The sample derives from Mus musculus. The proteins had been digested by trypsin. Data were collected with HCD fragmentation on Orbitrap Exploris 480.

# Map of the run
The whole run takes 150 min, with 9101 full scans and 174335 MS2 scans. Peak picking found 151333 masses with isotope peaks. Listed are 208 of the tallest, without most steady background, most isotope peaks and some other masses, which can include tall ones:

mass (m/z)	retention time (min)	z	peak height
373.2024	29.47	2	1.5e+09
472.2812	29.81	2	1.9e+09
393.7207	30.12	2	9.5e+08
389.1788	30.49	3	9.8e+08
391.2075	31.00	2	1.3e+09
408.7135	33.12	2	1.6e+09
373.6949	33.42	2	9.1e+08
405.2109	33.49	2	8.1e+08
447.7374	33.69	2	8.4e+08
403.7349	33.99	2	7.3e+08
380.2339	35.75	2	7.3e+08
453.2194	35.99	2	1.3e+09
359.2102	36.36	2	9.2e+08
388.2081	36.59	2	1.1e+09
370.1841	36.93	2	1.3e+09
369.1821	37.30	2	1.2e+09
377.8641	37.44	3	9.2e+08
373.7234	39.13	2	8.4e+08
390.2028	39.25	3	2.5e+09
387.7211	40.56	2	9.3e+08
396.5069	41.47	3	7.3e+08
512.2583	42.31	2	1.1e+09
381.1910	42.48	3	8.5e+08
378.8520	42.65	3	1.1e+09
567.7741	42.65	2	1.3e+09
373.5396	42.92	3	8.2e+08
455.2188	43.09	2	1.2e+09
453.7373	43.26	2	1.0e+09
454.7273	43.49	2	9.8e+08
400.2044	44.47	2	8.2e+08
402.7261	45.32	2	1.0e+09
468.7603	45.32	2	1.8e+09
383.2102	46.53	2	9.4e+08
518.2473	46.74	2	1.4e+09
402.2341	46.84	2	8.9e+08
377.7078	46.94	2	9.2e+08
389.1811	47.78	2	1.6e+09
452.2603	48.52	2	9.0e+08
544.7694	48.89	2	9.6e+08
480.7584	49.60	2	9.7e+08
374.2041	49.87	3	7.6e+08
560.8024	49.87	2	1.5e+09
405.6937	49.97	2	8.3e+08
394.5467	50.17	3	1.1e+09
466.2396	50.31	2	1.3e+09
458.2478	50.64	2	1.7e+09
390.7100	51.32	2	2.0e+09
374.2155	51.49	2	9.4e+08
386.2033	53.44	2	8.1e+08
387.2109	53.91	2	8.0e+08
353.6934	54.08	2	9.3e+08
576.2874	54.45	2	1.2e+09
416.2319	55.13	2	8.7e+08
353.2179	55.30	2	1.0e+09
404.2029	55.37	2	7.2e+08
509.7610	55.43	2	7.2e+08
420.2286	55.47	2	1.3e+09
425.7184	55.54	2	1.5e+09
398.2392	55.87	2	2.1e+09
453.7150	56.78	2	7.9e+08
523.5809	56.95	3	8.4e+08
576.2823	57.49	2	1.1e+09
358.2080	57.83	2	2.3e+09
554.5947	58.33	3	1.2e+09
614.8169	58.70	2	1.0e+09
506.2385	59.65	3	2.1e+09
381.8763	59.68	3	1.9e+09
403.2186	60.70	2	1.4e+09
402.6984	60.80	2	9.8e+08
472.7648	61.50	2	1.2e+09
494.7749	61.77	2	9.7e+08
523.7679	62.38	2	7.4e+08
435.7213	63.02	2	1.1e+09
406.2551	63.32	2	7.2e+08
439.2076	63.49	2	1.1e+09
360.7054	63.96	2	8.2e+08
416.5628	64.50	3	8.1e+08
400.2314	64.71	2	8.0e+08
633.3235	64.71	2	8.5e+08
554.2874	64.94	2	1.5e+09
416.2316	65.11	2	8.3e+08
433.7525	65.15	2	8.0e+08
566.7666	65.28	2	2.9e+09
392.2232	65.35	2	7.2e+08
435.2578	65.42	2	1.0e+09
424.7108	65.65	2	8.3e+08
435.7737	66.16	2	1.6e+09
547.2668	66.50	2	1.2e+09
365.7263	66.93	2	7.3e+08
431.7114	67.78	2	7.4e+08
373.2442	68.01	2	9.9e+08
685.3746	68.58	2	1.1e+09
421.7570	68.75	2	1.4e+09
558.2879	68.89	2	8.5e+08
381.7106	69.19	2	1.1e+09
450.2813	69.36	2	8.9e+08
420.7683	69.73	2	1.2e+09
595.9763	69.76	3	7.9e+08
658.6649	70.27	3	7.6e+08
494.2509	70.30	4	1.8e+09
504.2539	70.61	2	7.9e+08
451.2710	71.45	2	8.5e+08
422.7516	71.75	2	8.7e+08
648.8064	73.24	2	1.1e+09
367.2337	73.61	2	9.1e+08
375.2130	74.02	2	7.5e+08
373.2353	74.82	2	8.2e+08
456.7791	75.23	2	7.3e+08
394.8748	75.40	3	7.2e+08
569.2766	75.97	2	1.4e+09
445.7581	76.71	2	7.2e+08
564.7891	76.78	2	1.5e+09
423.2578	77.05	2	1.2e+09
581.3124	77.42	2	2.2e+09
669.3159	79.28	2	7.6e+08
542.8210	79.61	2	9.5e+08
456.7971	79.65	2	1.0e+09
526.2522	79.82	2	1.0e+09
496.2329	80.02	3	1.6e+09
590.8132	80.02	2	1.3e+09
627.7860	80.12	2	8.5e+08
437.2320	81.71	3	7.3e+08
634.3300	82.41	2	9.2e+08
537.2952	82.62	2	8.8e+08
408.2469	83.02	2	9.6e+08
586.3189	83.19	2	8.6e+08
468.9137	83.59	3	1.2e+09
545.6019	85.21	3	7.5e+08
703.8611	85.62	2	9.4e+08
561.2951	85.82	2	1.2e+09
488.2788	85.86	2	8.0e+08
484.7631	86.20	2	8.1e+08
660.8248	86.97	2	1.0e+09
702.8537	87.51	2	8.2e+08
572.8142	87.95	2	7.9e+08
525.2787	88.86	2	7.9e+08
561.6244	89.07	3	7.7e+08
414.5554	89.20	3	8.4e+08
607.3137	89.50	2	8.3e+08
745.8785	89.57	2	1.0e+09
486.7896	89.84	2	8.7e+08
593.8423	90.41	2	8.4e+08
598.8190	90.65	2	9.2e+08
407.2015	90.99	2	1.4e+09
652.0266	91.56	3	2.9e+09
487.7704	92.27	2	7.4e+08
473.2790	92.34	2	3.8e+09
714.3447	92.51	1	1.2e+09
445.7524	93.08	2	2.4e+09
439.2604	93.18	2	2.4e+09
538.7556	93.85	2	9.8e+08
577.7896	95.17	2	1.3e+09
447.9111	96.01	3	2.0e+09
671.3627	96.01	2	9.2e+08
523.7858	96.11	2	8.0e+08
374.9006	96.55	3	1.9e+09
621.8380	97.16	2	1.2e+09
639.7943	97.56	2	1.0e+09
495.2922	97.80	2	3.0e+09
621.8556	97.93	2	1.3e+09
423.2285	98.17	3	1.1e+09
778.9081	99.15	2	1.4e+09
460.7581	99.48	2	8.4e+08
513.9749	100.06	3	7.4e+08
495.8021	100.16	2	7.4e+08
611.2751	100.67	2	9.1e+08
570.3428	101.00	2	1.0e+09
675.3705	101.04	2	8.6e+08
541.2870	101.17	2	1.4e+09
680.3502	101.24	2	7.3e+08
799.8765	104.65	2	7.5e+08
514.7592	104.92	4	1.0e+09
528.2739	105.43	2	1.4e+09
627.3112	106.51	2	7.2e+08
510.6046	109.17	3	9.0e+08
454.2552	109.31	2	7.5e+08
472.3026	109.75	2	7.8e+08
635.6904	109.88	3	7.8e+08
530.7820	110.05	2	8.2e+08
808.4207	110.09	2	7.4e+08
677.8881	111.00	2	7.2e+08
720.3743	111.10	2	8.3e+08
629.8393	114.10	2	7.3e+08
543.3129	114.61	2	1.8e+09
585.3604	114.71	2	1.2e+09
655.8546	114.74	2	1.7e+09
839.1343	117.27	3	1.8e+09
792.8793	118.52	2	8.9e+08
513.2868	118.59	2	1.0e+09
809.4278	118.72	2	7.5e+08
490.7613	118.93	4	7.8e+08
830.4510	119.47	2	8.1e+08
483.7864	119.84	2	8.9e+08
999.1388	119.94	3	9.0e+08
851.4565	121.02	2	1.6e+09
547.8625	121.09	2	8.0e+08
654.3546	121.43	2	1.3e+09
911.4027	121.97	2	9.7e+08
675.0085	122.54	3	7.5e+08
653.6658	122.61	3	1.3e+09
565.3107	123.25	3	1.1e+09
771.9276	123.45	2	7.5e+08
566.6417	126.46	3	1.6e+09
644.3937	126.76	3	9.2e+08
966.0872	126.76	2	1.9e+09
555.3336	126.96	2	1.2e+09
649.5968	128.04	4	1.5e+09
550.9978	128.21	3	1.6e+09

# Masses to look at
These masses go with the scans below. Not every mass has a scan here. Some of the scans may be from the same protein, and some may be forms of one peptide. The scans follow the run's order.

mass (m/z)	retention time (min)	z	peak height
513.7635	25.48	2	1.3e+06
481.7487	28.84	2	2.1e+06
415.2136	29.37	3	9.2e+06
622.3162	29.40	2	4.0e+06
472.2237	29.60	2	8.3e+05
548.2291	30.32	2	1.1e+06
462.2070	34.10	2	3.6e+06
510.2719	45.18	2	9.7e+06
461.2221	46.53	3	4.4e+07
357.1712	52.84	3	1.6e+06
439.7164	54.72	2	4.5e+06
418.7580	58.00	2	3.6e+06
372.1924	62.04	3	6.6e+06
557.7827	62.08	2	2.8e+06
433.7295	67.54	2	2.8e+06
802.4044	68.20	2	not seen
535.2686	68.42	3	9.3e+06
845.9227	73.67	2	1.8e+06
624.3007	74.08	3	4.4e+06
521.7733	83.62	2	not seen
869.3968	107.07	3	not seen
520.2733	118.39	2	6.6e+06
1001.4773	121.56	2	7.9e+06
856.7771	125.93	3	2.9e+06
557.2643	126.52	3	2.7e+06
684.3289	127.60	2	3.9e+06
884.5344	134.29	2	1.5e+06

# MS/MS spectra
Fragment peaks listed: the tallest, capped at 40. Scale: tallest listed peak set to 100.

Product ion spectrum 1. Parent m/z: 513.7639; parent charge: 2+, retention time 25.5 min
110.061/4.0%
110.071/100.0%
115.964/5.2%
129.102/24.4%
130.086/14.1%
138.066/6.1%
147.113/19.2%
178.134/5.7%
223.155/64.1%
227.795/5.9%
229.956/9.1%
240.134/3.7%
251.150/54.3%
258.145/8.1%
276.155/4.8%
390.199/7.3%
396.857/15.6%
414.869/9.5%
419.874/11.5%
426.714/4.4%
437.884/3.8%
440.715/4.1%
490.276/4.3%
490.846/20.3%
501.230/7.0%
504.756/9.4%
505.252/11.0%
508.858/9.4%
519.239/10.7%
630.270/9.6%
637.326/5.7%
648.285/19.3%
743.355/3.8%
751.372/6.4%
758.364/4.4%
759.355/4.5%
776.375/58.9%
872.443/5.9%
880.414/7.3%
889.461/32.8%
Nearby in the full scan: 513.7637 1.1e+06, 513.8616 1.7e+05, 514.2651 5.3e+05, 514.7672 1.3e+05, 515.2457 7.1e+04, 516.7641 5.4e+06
Proposed peptides:
#1 HLKEENEK [0.99]
Marked peaks: 147.11 [y1]; 276.16 [y2]; 390.20 [y3]; 519.24 [y4]; 648.29 [y5]; 776.38 [y6]; 889.46 [y7]; 251.15 [b2]; 637.33 [b5]; 751.37 [b6]; 880.41 [b7]; 440.72 [b7(2+)]; 129.10 [y1-H2O]; 130.09 [y1-NH3]; 258.15 [y2-H2O]; 501.23 [y4-H2O]; 630.27 [y5-H2O]; 758.36 [y6-H2O]; 759.36 [y6-NH3]; 490.28 [b4-H2O]; 223.16 [a2]; 504.76 [prec-H2O(2+)]; 505.25 [prec-NH3(2+)]; 110.07 [H immonium]

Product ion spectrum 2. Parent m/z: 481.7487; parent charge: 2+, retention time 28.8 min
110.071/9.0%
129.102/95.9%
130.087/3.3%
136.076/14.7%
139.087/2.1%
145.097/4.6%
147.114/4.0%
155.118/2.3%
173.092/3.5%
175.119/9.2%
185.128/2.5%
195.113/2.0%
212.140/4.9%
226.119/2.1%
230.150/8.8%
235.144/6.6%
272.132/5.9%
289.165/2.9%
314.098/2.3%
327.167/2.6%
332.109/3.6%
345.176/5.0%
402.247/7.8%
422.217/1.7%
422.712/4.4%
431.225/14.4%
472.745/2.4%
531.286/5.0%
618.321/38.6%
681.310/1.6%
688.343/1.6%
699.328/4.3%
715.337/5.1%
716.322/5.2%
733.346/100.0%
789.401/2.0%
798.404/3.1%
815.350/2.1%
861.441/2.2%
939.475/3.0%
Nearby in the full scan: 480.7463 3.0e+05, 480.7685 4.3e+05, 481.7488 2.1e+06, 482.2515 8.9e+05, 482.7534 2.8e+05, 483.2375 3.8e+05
Proposed peptides:
#1 TKDSEINR [0.99]
Marked peaks: 175.12 [y1]; 289.17 [y2]; 402.25 [y3]; 531.29 [y4]; 618.32 [y5]; 733.35 [y6]; 861.44 [y7]; 431.23 [y7(2+)]; 230.15 [b2]; 345.18 [b3]; 272.13 [y2-NH3]; 715.34 [y6-H2O]; 716.32 [y6-NH3]; 422.22 [y7-H2O(2+)]; 422.71 [y7-NH3(2+)]; 212.14 [b2-H2O]; 327.17 [b3-H2O]; 472.75 [prec-H2O(2+)]; 314.10 [int DSE-H2O]; 332.11 [int DSE]

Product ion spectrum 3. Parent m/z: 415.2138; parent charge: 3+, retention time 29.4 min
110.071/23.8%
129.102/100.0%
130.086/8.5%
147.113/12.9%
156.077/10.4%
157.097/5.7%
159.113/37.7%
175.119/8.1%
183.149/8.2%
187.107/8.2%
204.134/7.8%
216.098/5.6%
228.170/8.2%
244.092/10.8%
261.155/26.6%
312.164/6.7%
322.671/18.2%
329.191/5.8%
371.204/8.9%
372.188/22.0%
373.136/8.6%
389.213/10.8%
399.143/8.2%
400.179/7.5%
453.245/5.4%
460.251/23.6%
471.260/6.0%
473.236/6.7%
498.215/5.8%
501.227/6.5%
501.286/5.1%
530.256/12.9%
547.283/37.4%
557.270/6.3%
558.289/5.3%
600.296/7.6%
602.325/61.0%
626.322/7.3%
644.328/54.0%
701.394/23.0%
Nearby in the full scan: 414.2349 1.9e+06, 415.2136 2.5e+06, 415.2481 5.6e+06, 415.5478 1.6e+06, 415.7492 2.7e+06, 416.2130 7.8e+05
Proposed peptides:
#1 VKNEEPSAQGGK [0.99]
Marked peaks: 147.11 [y1]; 204.13 [y2]; 261.16 [y3]; 389.21 [y4]; 460.25 [y5]; 547.28 [y6]; 322.67 [y7(2+)]; 228.17 [b2]; 471.26 [b4]; 600.30 [b5]; 129.10 [y1-H2O]; 130.09 [y1-NH3]; 187.11 [y2-NH3]; 371.20 [y4-H2O]; 372.19 [y4-NH3]; 530.26 [y6-NH3]; 626.32 [y7-H2O]; 453.25 [b4-H2O]; 216.10 [int NE-CO]; 244.09 [int NE]; 373.14 [int NEE]; 501.23 [int KNEE]

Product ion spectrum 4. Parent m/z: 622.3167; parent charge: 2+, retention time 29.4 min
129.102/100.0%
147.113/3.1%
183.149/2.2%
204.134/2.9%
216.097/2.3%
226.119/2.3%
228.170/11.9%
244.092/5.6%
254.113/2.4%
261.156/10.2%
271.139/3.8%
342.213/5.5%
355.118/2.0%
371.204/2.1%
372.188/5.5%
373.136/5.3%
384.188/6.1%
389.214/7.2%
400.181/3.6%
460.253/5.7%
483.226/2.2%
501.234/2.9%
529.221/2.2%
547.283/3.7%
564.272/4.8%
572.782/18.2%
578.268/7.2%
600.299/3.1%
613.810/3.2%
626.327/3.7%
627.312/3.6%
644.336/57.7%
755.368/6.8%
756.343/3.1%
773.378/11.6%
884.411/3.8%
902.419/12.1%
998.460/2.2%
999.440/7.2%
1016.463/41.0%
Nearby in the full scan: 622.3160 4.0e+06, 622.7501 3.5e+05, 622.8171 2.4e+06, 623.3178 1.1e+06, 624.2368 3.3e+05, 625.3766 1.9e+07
Same neutral mass as scan 3, in a different charge state and at about the same time. The peaks in common include that scan's b2, b5, y1, y2, y3, y4, y5 and y6.
Proposed peptides:
#1 VKNEEPSAQGGK [0.99]
Marked peaks: 147.11 [y1]; 204.13 [y2]; 261.16 [y3]; 389.21 [y4]; 460.25 [y5]; 547.28 [y6]; 644.34 [y7]; 773.38 [y8]; 902.42 [y9]; 1016.46 [y10]; 572.78 [y11(2+)]; 228.17 [b2]; 342.21 [b3]; 600.30 [b5]; 129.10 [y1-H2O]; 371.20 [y4-H2O]; 372.19 [y4-NH3]; 626.33 [y7-H2O]; 627.31 [y7-NH3]; 755.37 [y8-H2O]; 884.41 [y9-H2O]; 998.46 [y10-H2O]; 999.44 [y10-NH3]; 564.27 [y11-NH3(2+)]; 216.10 [int NE-CO]; 244.09 [int NE]; 373.14 [int NEE]; 384.19 [int PSAQ]; 501.23 [int KNEE]

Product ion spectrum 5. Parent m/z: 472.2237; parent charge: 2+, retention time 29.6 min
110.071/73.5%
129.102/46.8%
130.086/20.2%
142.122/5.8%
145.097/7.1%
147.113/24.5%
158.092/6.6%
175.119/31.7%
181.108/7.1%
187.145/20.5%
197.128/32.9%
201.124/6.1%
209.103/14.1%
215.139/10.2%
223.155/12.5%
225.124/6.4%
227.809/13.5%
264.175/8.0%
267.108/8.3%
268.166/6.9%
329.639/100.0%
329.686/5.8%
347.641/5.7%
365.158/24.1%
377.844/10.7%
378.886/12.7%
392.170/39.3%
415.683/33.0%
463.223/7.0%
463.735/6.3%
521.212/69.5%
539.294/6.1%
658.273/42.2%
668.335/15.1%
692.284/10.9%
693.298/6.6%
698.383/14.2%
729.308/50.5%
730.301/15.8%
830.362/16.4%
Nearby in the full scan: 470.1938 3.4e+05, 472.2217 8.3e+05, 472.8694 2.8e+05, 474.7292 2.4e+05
Proposed peptides:
#1 LTAHEGC[Carbamidomethyl]R [0.99]
Marked peaks: 175.12 [y1]; 392.17 [y3]; 521.21 [y4]; 658.27 [y5]; 329.64 [y5(2+)]; 729.31 [y6]; 365.16 [y6(2+)]; 830.36 [y7]; 415.68 [y7(2+)]; 215.14 [b2]; 158.09 [y1-NH3]; 197.13 [b2-H2O]; 268.17 [b3-H2O]; 187.15 [a2]; 463.22 [prec-H2O(2+)]; 181.11 [int AH-CO]; 209.10 [int AH]; 267.11 [int HE]; 110.07 [H immonium]

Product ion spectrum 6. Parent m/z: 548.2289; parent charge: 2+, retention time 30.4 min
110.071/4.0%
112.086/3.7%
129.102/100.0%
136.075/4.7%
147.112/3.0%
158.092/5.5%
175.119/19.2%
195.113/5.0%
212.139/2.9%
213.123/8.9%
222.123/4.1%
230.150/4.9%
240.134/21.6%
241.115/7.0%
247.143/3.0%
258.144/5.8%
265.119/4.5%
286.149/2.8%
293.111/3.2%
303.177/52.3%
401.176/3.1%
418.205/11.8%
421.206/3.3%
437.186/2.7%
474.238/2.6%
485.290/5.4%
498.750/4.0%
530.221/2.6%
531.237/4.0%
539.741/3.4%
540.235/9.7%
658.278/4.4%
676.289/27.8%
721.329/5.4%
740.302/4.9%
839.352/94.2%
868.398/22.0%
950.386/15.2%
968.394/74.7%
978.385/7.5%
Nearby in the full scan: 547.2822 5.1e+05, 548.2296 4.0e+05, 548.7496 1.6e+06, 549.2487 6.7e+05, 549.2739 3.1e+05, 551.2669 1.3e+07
Proposed peptides: not identified
Several fragments fit a peptide of similar m/z: KEYEEDGAR (2+, m/z 548.75): 175.12 [y1]; 258.14 [b2]; 303.18 [y3]; 418.21 [y4]; 421.21 [b3]; 676.29 [y6]; 839.35 [y7]; 968.39 [y8]

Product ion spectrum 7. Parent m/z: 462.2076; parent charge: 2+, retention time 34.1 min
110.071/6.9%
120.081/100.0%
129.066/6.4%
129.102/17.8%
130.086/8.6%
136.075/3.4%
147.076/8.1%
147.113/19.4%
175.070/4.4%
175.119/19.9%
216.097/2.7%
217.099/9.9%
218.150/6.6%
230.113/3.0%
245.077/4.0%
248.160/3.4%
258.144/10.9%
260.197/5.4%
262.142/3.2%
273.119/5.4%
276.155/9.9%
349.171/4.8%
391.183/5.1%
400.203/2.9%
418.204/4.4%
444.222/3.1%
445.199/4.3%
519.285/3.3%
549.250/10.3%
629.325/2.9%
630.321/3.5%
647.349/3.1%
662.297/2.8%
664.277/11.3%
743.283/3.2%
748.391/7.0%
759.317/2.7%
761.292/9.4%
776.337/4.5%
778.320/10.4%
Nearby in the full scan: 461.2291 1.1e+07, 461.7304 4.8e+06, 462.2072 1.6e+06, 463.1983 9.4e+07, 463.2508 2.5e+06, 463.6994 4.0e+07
Proposed peptides:
#1 FNEEQEK [0.98]
Marked peaks: 147.11 [y1]; 276.16 [y2]; 662.30 [y5]; 776.34 [y6]; 129.10 [y1-H2O]; 130.09 [y1-NH3]; 258.14 [y2-H2O]; 759.32 [y6-NH3]; 120.08 [F immonium]
Looks chimeric with: FNDGTDEK (2+, m/z 463.20): 391.18 [y3]; 549.25 [y5]; 664.28 [y6]; 778.32 [y7]

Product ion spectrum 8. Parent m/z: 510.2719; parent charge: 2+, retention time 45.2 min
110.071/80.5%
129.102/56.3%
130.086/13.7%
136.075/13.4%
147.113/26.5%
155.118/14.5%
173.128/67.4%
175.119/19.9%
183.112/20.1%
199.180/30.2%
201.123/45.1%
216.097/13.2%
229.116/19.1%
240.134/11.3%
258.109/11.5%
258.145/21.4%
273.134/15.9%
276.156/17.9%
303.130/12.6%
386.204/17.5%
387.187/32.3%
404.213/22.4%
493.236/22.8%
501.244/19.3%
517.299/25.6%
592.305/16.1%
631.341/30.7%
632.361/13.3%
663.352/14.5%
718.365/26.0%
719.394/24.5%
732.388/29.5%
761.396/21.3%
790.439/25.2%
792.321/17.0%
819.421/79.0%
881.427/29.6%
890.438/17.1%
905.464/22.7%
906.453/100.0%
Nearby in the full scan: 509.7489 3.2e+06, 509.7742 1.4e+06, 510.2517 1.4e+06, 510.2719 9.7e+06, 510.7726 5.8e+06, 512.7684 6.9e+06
Proposed peptides:
#1 LSSTNLQEK [0.99]
Marked peaks: 147.11 [y1]; 276.16 [y2]; 404.21 [y3]; 517.30 [y4]; 631.34 [y5]; 732.39 [y6]; 819.42 [y7]; 906.45 [y8]; 201.12 [b2]; 129.10 [y1-H2O]; 130.09 [y1-NH3]; 258.15 [y2-H2O]; 386.20 [y3-H2O]; 387.19 [y3-NH3]; 183.11 [b2-H2O]; 173.13 [a2]; 216.10 [int TN]; 258.11 [int QE]; 303.13 [int STN]

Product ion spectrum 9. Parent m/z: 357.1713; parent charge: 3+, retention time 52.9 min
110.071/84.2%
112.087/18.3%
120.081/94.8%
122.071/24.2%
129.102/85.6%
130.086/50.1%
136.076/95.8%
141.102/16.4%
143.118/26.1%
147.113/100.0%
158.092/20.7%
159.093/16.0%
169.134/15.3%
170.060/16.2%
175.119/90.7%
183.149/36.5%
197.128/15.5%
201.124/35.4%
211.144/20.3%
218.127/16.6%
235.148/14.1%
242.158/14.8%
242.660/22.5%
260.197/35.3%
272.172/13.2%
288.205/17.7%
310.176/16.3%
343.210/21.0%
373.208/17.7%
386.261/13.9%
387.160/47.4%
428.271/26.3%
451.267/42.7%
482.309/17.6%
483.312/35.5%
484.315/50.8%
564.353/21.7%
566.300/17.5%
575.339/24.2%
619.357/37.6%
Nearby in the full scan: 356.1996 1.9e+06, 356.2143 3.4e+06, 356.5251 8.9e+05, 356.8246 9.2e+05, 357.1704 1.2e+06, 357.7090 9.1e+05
Proposed peptides:
#1 DRDPEFYK [0.40]
Marked peaks: 147.11 [y1]; 310.18 [y2]; 387.16 [b3]; 129.10 [y1-H2O]; 130.09 [y1-NH3]; 112.09 [R-NH3 immonium]; 120.08 [F immonium]; 136.08 [Y immonium]

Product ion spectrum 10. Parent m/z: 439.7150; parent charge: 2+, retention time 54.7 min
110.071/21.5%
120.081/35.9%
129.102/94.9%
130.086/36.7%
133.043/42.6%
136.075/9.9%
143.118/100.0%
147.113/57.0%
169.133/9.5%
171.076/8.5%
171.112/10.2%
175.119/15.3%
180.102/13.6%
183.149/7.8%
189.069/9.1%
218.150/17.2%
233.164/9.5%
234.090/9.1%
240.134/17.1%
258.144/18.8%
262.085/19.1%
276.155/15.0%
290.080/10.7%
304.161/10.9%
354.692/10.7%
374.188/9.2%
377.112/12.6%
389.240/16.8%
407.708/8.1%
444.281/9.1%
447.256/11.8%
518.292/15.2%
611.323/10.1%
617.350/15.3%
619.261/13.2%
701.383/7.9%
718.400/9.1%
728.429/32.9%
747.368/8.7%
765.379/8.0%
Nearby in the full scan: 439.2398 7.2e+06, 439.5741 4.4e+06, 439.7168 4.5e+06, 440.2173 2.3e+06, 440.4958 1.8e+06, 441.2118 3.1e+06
Proposed peptides:
#1 C[Carbamidomethyl]TDILEK [0.90]
Marked peaks: 147.11 [y1]; 276.16 [y2]; 389.24 [y3]; 617.35 [y5]; 718.40 [y6]; 262.09 [b2]; 377.11 [b3]; 129.10 [y1-H2O]; 130.09 [y1-NH3]; 258.14 [y2-H2O]; 133.04 [a1]; 234.09 [a2]

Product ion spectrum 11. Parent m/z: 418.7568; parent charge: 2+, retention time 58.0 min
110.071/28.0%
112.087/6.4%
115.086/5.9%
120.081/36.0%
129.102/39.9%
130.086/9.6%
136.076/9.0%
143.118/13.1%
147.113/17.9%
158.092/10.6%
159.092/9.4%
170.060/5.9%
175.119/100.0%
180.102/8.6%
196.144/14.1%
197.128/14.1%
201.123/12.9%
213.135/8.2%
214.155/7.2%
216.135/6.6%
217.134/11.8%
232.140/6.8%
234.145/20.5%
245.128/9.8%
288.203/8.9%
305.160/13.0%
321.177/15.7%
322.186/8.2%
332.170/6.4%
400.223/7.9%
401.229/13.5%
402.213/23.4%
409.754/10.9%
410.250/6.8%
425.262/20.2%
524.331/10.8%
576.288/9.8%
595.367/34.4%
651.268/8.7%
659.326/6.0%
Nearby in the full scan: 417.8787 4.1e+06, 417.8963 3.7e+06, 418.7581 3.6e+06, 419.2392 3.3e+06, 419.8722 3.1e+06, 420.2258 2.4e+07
Proposed peptides:
#1 QLAVHLR [0.99]
Marked peaks: 175.12 [y1]; 288.20 [y2]; 425.26 [y3]; 524.33 [y4]; 595.37 [y5]; 158.09 [y1-NH3]; 214.16 [a2]; 409.75 [prec-H2O(2+)]; 410.25 [prec-NH3(2+)]; 110.07 [H immonium]; 112.09 [R-NH3 immonium]

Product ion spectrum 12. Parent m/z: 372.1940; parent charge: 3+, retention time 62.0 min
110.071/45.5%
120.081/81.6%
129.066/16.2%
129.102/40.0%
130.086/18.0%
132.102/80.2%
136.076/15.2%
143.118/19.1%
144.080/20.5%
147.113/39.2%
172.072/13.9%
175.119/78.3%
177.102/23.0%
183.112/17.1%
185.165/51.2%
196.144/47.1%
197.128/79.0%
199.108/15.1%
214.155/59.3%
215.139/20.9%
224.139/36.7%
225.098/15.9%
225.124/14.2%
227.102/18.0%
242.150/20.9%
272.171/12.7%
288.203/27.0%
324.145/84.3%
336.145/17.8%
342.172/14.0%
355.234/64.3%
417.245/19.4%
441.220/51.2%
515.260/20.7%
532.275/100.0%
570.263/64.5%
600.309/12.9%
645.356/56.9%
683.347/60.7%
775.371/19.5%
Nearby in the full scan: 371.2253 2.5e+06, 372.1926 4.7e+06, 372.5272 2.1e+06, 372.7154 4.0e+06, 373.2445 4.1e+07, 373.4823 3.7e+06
Proposed peptides:
#1 LNGFLEHER [0.99]
Marked peaks: 175.12 [y1]; 441.22 [y3]; 570.26 [y4]; 683.35 [y5]; 110.07 [H immonium]; 120.08 [F immonium]

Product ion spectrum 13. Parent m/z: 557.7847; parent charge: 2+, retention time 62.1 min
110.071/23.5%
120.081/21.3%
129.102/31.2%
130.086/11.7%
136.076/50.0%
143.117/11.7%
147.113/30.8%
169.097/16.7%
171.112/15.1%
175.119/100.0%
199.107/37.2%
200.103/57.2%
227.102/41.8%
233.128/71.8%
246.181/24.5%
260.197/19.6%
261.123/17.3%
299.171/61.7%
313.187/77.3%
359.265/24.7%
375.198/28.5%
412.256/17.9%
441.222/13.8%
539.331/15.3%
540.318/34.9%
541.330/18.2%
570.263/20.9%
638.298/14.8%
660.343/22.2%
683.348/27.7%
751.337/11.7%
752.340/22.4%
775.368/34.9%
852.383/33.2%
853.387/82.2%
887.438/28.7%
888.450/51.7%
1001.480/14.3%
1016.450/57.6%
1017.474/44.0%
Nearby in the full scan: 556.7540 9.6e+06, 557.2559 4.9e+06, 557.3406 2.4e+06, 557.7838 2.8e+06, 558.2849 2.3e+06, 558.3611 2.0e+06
The same neutral mass as scan 12, at another charge and at about the same time. The peaks in common include scan 12's y1, y3, y4 and y5.
Proposed peptides:
#1 LNGFLEHER [0.99]
Marked peaks: 175.12 [y1]; 441.22 [y3]; 570.26 [y4]; 683.35 [y5]; 887.44 [y7]; 1001.48 [y8]; 110.07 [H immonium]; 120.08 [F immonium]

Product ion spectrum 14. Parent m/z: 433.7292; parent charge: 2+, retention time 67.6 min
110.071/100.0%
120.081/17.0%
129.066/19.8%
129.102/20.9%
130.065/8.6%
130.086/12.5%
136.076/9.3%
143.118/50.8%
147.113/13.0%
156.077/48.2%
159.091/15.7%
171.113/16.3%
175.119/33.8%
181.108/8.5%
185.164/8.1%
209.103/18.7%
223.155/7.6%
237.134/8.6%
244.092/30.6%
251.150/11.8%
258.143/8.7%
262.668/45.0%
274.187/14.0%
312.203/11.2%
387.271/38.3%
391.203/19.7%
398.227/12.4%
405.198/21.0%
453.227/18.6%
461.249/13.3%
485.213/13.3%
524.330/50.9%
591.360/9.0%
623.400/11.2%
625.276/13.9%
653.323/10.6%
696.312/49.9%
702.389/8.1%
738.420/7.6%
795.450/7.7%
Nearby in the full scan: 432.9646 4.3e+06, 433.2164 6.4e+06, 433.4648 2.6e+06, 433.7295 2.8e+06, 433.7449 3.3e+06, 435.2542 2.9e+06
Proposed peptides: not identified

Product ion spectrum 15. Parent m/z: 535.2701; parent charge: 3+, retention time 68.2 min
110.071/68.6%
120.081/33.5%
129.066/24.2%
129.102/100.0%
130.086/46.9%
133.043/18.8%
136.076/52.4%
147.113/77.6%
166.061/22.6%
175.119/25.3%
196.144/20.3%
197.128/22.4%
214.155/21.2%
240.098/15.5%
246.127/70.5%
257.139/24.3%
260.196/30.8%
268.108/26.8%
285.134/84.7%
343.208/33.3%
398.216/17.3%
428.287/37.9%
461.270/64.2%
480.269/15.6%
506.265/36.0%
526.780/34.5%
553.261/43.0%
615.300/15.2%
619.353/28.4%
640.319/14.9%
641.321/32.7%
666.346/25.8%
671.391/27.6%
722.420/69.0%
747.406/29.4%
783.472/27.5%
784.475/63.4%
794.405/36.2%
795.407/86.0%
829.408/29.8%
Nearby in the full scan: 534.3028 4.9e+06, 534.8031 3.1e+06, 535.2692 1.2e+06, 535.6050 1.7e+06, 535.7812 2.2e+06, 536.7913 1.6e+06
Proposed peptides:
#1 KVEEENQGAIDMIK [0.90]
Marked peaks: 147.11 [y1]; 260.20 [y2]; 506.27 [y4]; 619.35 [y5]; 747.41 [y7]; 615.30 [b5]; 129.10 [y1-H2O]; 130.09 [y1-NH3]
Looks chimeric with: FHINQPALK (2+, m/z 534.30): 285.13 [b2]; 398.22 [b3]; 428.29 [y4]; 640.32 [b5]; 783.47 [y7]

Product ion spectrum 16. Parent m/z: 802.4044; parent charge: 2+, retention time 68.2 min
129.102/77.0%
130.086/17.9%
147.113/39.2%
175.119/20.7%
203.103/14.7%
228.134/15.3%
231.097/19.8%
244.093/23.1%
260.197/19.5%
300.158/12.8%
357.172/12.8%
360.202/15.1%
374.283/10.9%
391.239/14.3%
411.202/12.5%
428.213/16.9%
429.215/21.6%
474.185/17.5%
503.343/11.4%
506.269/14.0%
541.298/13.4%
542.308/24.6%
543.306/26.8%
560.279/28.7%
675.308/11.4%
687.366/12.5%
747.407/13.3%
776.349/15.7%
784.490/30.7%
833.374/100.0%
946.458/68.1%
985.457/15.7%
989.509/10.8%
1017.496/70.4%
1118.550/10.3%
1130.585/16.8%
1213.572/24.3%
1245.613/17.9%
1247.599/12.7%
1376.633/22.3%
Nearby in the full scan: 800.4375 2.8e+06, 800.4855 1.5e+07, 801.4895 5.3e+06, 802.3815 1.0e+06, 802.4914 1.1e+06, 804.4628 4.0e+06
The same neutral mass as scan 15, in a different charge state and at about the same time. Recurring here: scan 15's y1, y2, y4 and y7.
Proposed peptides:
#1 KVEEENQGAIDMIK [0.99]
Marked peaks: 147.11 [y1]; 260.20 [y2]; 391.24 [y3]; 506.27 [y4]; 747.41 [y7]; 989.51 [y9]; 1118.55 [y10]; 1247.60 [y11]; 1376.63 [y12]; 985.46 [b9]; 1213.57 [b11]; 129.10 [y1-H2O]; 130.09 [y1-NH3]

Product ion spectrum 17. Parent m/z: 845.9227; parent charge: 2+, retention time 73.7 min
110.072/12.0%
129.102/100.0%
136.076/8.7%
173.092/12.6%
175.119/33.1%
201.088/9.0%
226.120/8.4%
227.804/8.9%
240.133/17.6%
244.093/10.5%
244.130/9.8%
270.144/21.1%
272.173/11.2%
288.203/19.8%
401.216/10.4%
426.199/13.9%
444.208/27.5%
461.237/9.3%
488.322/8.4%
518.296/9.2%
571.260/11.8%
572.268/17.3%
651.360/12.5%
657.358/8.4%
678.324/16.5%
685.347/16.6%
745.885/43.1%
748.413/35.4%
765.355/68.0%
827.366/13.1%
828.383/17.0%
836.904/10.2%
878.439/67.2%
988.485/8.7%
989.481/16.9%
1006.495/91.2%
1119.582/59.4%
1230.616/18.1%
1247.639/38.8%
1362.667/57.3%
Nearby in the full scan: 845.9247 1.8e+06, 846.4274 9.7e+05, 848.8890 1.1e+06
Proposed peptides:
#1 AEKDQLQLSC[Carbamidomethyl]TELR [0.99]
Marked peaks: 175.12 [y1]; 288.20 [y2]; 518.30 [y4]; 678.32 [y5]; 765.36 [y6]; 878.44 [y7]; 1006.50 [y8]; 1119.58 [y9]; 1247.64 [y10]; 1362.67 [y11]; 745.89 [y12(2+)]; 201.09 [b2]; 444.21 [b4]; 572.27 [b5]; 685.35 [b6]; 988.49 [y8-H2O]; 1230.62 [y10-NH3]; 426.20 [b4-H2O]; 173.09 [a2]; 657.36 [a6]; 244.09 [int DQ]; 244.13 [int KD]

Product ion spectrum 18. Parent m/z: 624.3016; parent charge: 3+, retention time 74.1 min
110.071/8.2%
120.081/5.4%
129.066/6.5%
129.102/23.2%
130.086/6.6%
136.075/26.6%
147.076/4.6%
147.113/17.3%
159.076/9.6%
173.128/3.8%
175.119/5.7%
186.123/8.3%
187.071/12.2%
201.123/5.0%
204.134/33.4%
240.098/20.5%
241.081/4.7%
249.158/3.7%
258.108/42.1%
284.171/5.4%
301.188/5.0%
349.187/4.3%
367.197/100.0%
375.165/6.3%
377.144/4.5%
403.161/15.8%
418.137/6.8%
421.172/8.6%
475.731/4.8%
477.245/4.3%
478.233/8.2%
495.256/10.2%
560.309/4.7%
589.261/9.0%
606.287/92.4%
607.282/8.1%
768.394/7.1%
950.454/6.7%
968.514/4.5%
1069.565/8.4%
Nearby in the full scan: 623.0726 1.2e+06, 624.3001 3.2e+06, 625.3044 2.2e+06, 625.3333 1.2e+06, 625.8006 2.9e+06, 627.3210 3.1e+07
Proposed peptides:
#1 DAVC[Carbamidomethyl]EQVTTVNQEIHK [0.90]
Marked peaks: 147.11 [y1]; 284.17 [y2]; 768.39 [y6]; 968.51 [y8]; 1069.57 [y9]; 187.07 [b2]; 129.10 [y1-H2O]; 130.09 [y1-NH3]; 159.08 [a2]; 110.07 [H immonium]

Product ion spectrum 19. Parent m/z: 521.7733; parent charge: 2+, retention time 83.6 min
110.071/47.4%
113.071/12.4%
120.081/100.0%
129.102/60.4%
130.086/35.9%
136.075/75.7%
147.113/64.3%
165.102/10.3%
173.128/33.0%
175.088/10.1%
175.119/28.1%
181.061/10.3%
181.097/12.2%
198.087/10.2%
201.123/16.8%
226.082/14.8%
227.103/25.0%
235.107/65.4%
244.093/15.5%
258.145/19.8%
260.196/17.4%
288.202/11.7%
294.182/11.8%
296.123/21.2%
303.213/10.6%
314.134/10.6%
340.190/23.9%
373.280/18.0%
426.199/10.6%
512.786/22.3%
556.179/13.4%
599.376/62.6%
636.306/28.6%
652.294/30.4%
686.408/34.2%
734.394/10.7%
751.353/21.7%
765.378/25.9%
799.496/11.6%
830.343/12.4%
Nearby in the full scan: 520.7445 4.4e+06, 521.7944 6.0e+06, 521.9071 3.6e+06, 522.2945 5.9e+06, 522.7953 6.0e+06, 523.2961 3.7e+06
Proposed peptides: no confident match

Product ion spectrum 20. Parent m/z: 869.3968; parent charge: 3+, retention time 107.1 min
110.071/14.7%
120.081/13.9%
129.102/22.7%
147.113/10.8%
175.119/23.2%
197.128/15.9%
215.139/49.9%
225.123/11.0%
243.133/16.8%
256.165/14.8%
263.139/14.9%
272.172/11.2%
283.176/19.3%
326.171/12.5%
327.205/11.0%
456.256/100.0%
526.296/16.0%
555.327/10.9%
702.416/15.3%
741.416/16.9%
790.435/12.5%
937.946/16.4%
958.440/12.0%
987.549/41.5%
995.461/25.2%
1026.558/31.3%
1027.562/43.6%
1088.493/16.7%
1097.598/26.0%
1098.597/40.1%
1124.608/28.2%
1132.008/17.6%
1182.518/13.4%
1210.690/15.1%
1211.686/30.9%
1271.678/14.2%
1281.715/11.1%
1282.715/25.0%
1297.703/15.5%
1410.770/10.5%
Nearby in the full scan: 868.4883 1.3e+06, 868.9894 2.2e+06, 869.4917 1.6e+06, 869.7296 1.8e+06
Proposed peptides:
#1 ELTSGEDTEDEEFHGLDEATLLR [0.90]
Marked peaks: 175.12 [y1]; 702.42 [y6]; 987.55 [y9]; 1124.61 [y10]; 1271.68 [y11]; 937.95 [y16(2+)]; 995.46 [y17(2+)]; 1088.49 [y19(2+)]; 1132.01 [y20(2+)]; 243.13 [b2]; 225.12 [b2-H2O]; 326.17 [b3-H2O]; 215.14 [a2]; 110.07 [H immonium]; 120.08 [F immonium]

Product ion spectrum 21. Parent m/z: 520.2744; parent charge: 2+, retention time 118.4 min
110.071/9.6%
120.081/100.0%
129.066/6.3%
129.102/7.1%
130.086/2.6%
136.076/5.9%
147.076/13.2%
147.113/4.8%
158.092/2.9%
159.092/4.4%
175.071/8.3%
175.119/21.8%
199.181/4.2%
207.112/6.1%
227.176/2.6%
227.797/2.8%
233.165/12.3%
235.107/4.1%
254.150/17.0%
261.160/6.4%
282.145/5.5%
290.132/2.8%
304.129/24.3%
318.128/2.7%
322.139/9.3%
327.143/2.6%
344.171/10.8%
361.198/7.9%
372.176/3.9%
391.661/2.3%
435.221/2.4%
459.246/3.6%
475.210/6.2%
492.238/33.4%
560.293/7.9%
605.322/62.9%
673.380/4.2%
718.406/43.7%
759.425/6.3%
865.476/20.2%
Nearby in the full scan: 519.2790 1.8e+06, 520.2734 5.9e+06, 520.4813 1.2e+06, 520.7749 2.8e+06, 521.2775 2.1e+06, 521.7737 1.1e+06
Proposed peptides:
#1 SSFLIMWR [0.99]
Marked peaks: 175.12 [y1]; 361.20 [y2]; 492.24 [y3]; 605.32 [y4]; 718.41 [y5]; 865.48 [y6]; 175.07 [b2]; 322.14 [b3]; 435.22 [b4]; 158.09 [y1-NH3]; 344.17 [y2-NH3]; 475.21 [y3-NH3]; 304.13 [b3-H2O]; 147.08 [a2]; 199.18 [int LI-CO]; 207.11 [int SF-CO]; 227.18 [int LI]; 233.17 [int FL-CO]; 235.11 [int SF]; 261.16 [int FL]; 290.13 [int MW-CO]; 318.13 [int MW]; 120.08 [F immonium]; 159.09 [W immonium]

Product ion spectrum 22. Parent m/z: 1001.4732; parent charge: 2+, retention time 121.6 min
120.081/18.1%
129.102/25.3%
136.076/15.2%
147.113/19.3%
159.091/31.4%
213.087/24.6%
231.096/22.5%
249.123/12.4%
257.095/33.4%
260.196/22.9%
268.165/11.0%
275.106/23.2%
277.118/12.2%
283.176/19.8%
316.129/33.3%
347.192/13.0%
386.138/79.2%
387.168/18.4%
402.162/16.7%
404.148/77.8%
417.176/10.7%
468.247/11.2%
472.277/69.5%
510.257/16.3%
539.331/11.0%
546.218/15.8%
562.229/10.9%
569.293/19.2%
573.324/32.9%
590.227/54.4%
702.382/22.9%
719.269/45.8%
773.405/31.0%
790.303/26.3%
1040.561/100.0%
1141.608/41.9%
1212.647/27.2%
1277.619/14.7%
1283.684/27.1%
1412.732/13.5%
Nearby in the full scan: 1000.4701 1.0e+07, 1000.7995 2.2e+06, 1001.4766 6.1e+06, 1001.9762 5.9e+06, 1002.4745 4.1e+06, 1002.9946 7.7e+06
Proposed peptides:
#1 [Acetyl]-MTEWEAATPAVAETPDIK [0.99]
Marked peaks: 147.11 [y1]; 260.20 [y2]; 472.28 [y4]; 573.32 [y5]; 773.41 [y7]; 1040.56 [y10]; 1141.61 [y11]; 1212.65 [y12]; 1283.68 [y13]; 1412.73 [y14]; 275.11 [b2]; 404.15 [b3]; 590.23 [b4]; 719.27 [b5]; 790.30 [b6]; 129.10 [y1-H2O]; 257.10 [b2-H2O]; 386.14 [b3-H2O]; 562.23 [a4]; 213.09 [int PD]; 231.10 [int TE]; 268.17 [int PAV]; 316.13 [int EW]; 387.17 [int WEA]; 417.18 [int TEW]; 468.25 [int PAVAE]; 546.22 [int TEWE]; 569.29 [int PAVAET]; 159.09 [W immonium]

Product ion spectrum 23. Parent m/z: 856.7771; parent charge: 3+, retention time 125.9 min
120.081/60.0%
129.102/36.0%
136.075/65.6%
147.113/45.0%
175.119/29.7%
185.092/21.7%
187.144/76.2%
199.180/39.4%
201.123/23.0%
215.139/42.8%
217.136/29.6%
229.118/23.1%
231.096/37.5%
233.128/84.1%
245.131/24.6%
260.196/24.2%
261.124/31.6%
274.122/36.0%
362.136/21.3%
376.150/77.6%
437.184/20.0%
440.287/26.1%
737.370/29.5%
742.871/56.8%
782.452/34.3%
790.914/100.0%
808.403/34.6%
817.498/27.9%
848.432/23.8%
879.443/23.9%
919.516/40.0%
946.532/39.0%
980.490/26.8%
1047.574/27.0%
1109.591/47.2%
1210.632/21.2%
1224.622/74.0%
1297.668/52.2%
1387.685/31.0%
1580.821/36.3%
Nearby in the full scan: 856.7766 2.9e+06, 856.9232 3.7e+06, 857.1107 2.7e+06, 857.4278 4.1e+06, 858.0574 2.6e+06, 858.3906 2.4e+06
Proposed peptides:
#1 TLTEMLALDPSVSYQHAFLYIR [0.90]
Marked peaks: 175.12 [y1]; 782.45 [y6]; 919.52 [y7]; 1047.57 [y8]; 1210.63 [y9]; 1297.67 [y10]; 1580.82 [y13]; 790.91 [y13(2+)]; 848.43 [y14(2+)]; 215.14 [b2]; 187.14 [a2]; 362.14 [int TEM]; 120.08 [F immonium]; 136.08 [Y immonium]
Looks chimeric with: LC[Carbamidomethyl]YVALDFEQEM[Oxidation]ATAASSSSLEK (3+, m/z 856.06): 147.11 [y1]; 274.12 [b2]; 437.18 [b3]; 737.37 [y7]; 808.40 [y8]; 879.44 [y9]; 980.49 [y10]

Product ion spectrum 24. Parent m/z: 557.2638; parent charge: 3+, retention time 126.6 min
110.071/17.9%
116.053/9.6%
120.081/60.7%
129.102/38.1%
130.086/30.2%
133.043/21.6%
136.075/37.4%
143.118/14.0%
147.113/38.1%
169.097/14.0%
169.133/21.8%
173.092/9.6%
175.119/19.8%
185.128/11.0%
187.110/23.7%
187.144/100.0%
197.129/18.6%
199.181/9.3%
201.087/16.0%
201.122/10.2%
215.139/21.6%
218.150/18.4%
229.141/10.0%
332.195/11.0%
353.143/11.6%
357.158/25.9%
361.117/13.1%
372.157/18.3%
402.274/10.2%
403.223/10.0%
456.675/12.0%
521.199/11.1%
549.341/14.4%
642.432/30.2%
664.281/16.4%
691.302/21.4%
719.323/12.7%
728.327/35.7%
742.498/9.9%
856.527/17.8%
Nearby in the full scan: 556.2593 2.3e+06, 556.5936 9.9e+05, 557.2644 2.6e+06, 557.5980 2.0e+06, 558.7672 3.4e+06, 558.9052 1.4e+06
Proposed peptides:
#1 TIAEC[Carbamidomethyl]LADELINAAK + a calcium ion in place of two protons (+37.947 Da) (site open) [0.40]
Marked peaks: 147.11 [y1]; 218.15 [y2]; 728.33 [y13(2+)]; 215.14 [b2]; 129.10 [y1-H2O]; 130.09 [y1-NH3]; 201.12 [y2-NH3]; 719.32 [y13-H2O(2+)]; 197.13 [b2-H2O]; 187.14 [a2]; 361.12 [int AEC[Carbamidomethyl]]; 133.04 [C(cam) immonium]

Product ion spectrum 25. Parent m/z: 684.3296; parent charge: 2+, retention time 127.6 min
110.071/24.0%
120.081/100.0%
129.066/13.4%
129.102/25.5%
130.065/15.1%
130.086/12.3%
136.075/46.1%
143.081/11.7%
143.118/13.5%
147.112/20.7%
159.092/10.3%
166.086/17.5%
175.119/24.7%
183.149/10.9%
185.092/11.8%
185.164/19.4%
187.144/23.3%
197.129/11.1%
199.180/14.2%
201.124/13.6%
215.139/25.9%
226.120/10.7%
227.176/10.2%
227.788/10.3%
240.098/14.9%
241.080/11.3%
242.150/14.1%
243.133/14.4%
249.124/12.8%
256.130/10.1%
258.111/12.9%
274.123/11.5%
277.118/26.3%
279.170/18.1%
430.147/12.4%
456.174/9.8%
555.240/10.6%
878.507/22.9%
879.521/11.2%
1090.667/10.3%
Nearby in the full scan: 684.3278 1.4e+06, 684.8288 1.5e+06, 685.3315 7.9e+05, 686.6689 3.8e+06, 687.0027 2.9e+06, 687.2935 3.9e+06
Proposed peptides:
#1 EQSEVGSMGALLF [0.90]
Marked peaks: 166.09 [y1]; 279.17 [y2]; 258.11 [b2]; 240.10 [b2-H2O]; 241.08 [b2-NH3]; 456.17 [b4-H2O]; 555.24 [b5-H2O]; 242.15 [int GAL]; 120.08 [F immonium]

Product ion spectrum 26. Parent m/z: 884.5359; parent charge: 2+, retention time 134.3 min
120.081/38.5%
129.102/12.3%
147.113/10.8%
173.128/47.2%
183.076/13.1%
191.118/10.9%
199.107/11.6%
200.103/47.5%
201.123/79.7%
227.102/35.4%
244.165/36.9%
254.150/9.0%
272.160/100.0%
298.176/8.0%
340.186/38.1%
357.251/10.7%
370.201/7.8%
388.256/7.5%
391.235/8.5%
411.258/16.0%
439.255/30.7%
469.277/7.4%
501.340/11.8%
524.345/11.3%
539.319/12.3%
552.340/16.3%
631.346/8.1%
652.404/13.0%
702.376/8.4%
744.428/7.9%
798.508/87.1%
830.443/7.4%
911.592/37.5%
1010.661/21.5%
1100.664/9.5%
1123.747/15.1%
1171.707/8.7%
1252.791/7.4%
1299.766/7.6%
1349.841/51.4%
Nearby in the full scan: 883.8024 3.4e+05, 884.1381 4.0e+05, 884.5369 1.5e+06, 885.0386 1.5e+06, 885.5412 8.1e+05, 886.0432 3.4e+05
Proposed peptides:
#1 SIAFPELVLPTVLQLK [0.99]
Marked peaks: 147.11 [y1]; 388.26 [y3]; 501.34 [y4]; 798.51 [y7]; 911.59 [y8]; 1010.66 [y9]; 1123.75 [y10]; 1252.79 [y11]; 1349.84 [y12]; 201.12 [b2]; 272.16 [b3]; 129.10 [y1-H2O]; 254.15 [b3-H2O]; 173.13 [a2]; 244.17 [a3]; 199.11 [int PT]; 227.10 [int PE]; 298.18 [int PTV]; 340.19 [int PEL]; 411.26 [int VLPT]; 439.26 [int PELV]; 539.32 [int PTVLQ]; 552.34 [int PELVL]; 652.40 [int PTVLQL]; 120.08 [F immonium]

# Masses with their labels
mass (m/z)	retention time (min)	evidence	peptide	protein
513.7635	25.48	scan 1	HLKEENEK	Specc1
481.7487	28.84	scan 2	TKDSEINR	Specc1
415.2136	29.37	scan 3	VKNEEPSAQGGK	Specc1
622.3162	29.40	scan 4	VKNEEPSAQGGK	Specc1
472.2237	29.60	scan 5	LTAHEGC[Carbamidomethyl]R	Llgl1
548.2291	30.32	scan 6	unlabelled	-
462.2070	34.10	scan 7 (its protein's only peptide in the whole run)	FNEEQEK	Xlr (rests on one peptide)
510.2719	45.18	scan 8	LSSTNLQEK	Noc2l
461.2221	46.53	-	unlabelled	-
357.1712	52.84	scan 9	DRDPEFYK (only a guess)	Noc2l, if the peptide is right
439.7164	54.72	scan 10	C[Carbamidomethyl]TDILEK	Specc1
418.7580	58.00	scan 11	QLAVHLR	Noc2l
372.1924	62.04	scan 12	LNGFLEHER	Specc1
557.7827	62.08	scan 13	LNGFLEHER	Specc1
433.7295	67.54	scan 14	unlabelled	-
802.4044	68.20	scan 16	KVEEENQGAIDMIK	Specc1
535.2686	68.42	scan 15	KVEEENQGAIDMIK	Specc1
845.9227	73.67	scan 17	AEKDQLQLSC[Carbamidomethyl]TELR	Specc1
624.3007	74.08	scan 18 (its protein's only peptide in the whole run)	DAVC[Carbamidomethyl]EQVTTVNQEIHK	Nuf2 (rests on one peptide)
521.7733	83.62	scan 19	unlabelled	-
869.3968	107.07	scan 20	ELTSGEDTEDEEFHGLDEATLLR	Vps25
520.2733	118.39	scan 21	SSFLIMWR	Vps25
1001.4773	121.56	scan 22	[Acetyl]-MTEWEAATPAVAETPDIK	Rps5
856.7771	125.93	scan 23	TLTEMLALDPSVSYQHAFLYIR	Noc2l
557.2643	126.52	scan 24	TIAEC[Carbamidomethyl]LADELINAAK and a calcium ion in place of two protons (+37.947 Da), position not fixed by the fragments (only a guess)	Rps5, if the peptide is right
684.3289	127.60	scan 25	EQSEVGSMGALLF	Sec61a1
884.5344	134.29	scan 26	SIAFPELVLPTVLQLK	Noc2l

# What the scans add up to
- Scans 1, 2, 3, 4, 10, 12, 13, 15, 16 and 17: 7 peptides of Cytospin-B (Specc1, Q5SXY1). These scans cover residues 178-185, 450-461, 469-475, 496-526 and 589-602 of its 1067 residues.
- Scans 8, 11, 23 and 26: 4 peptides of Nucleolar complex protein 2 homolog (Noc2l, Q9WV70). These scans cover residues 362-390, 509-517 and 541-556 of its 747 residues. Scan 9 may belong here too.
- Scans 20 and 21: 2 peptides of Vacuolar protein-sorting-associated protein 25 (Vps25, Q9CQ80). These scans cover residues 95-102 and 129-151 of its 176 residues.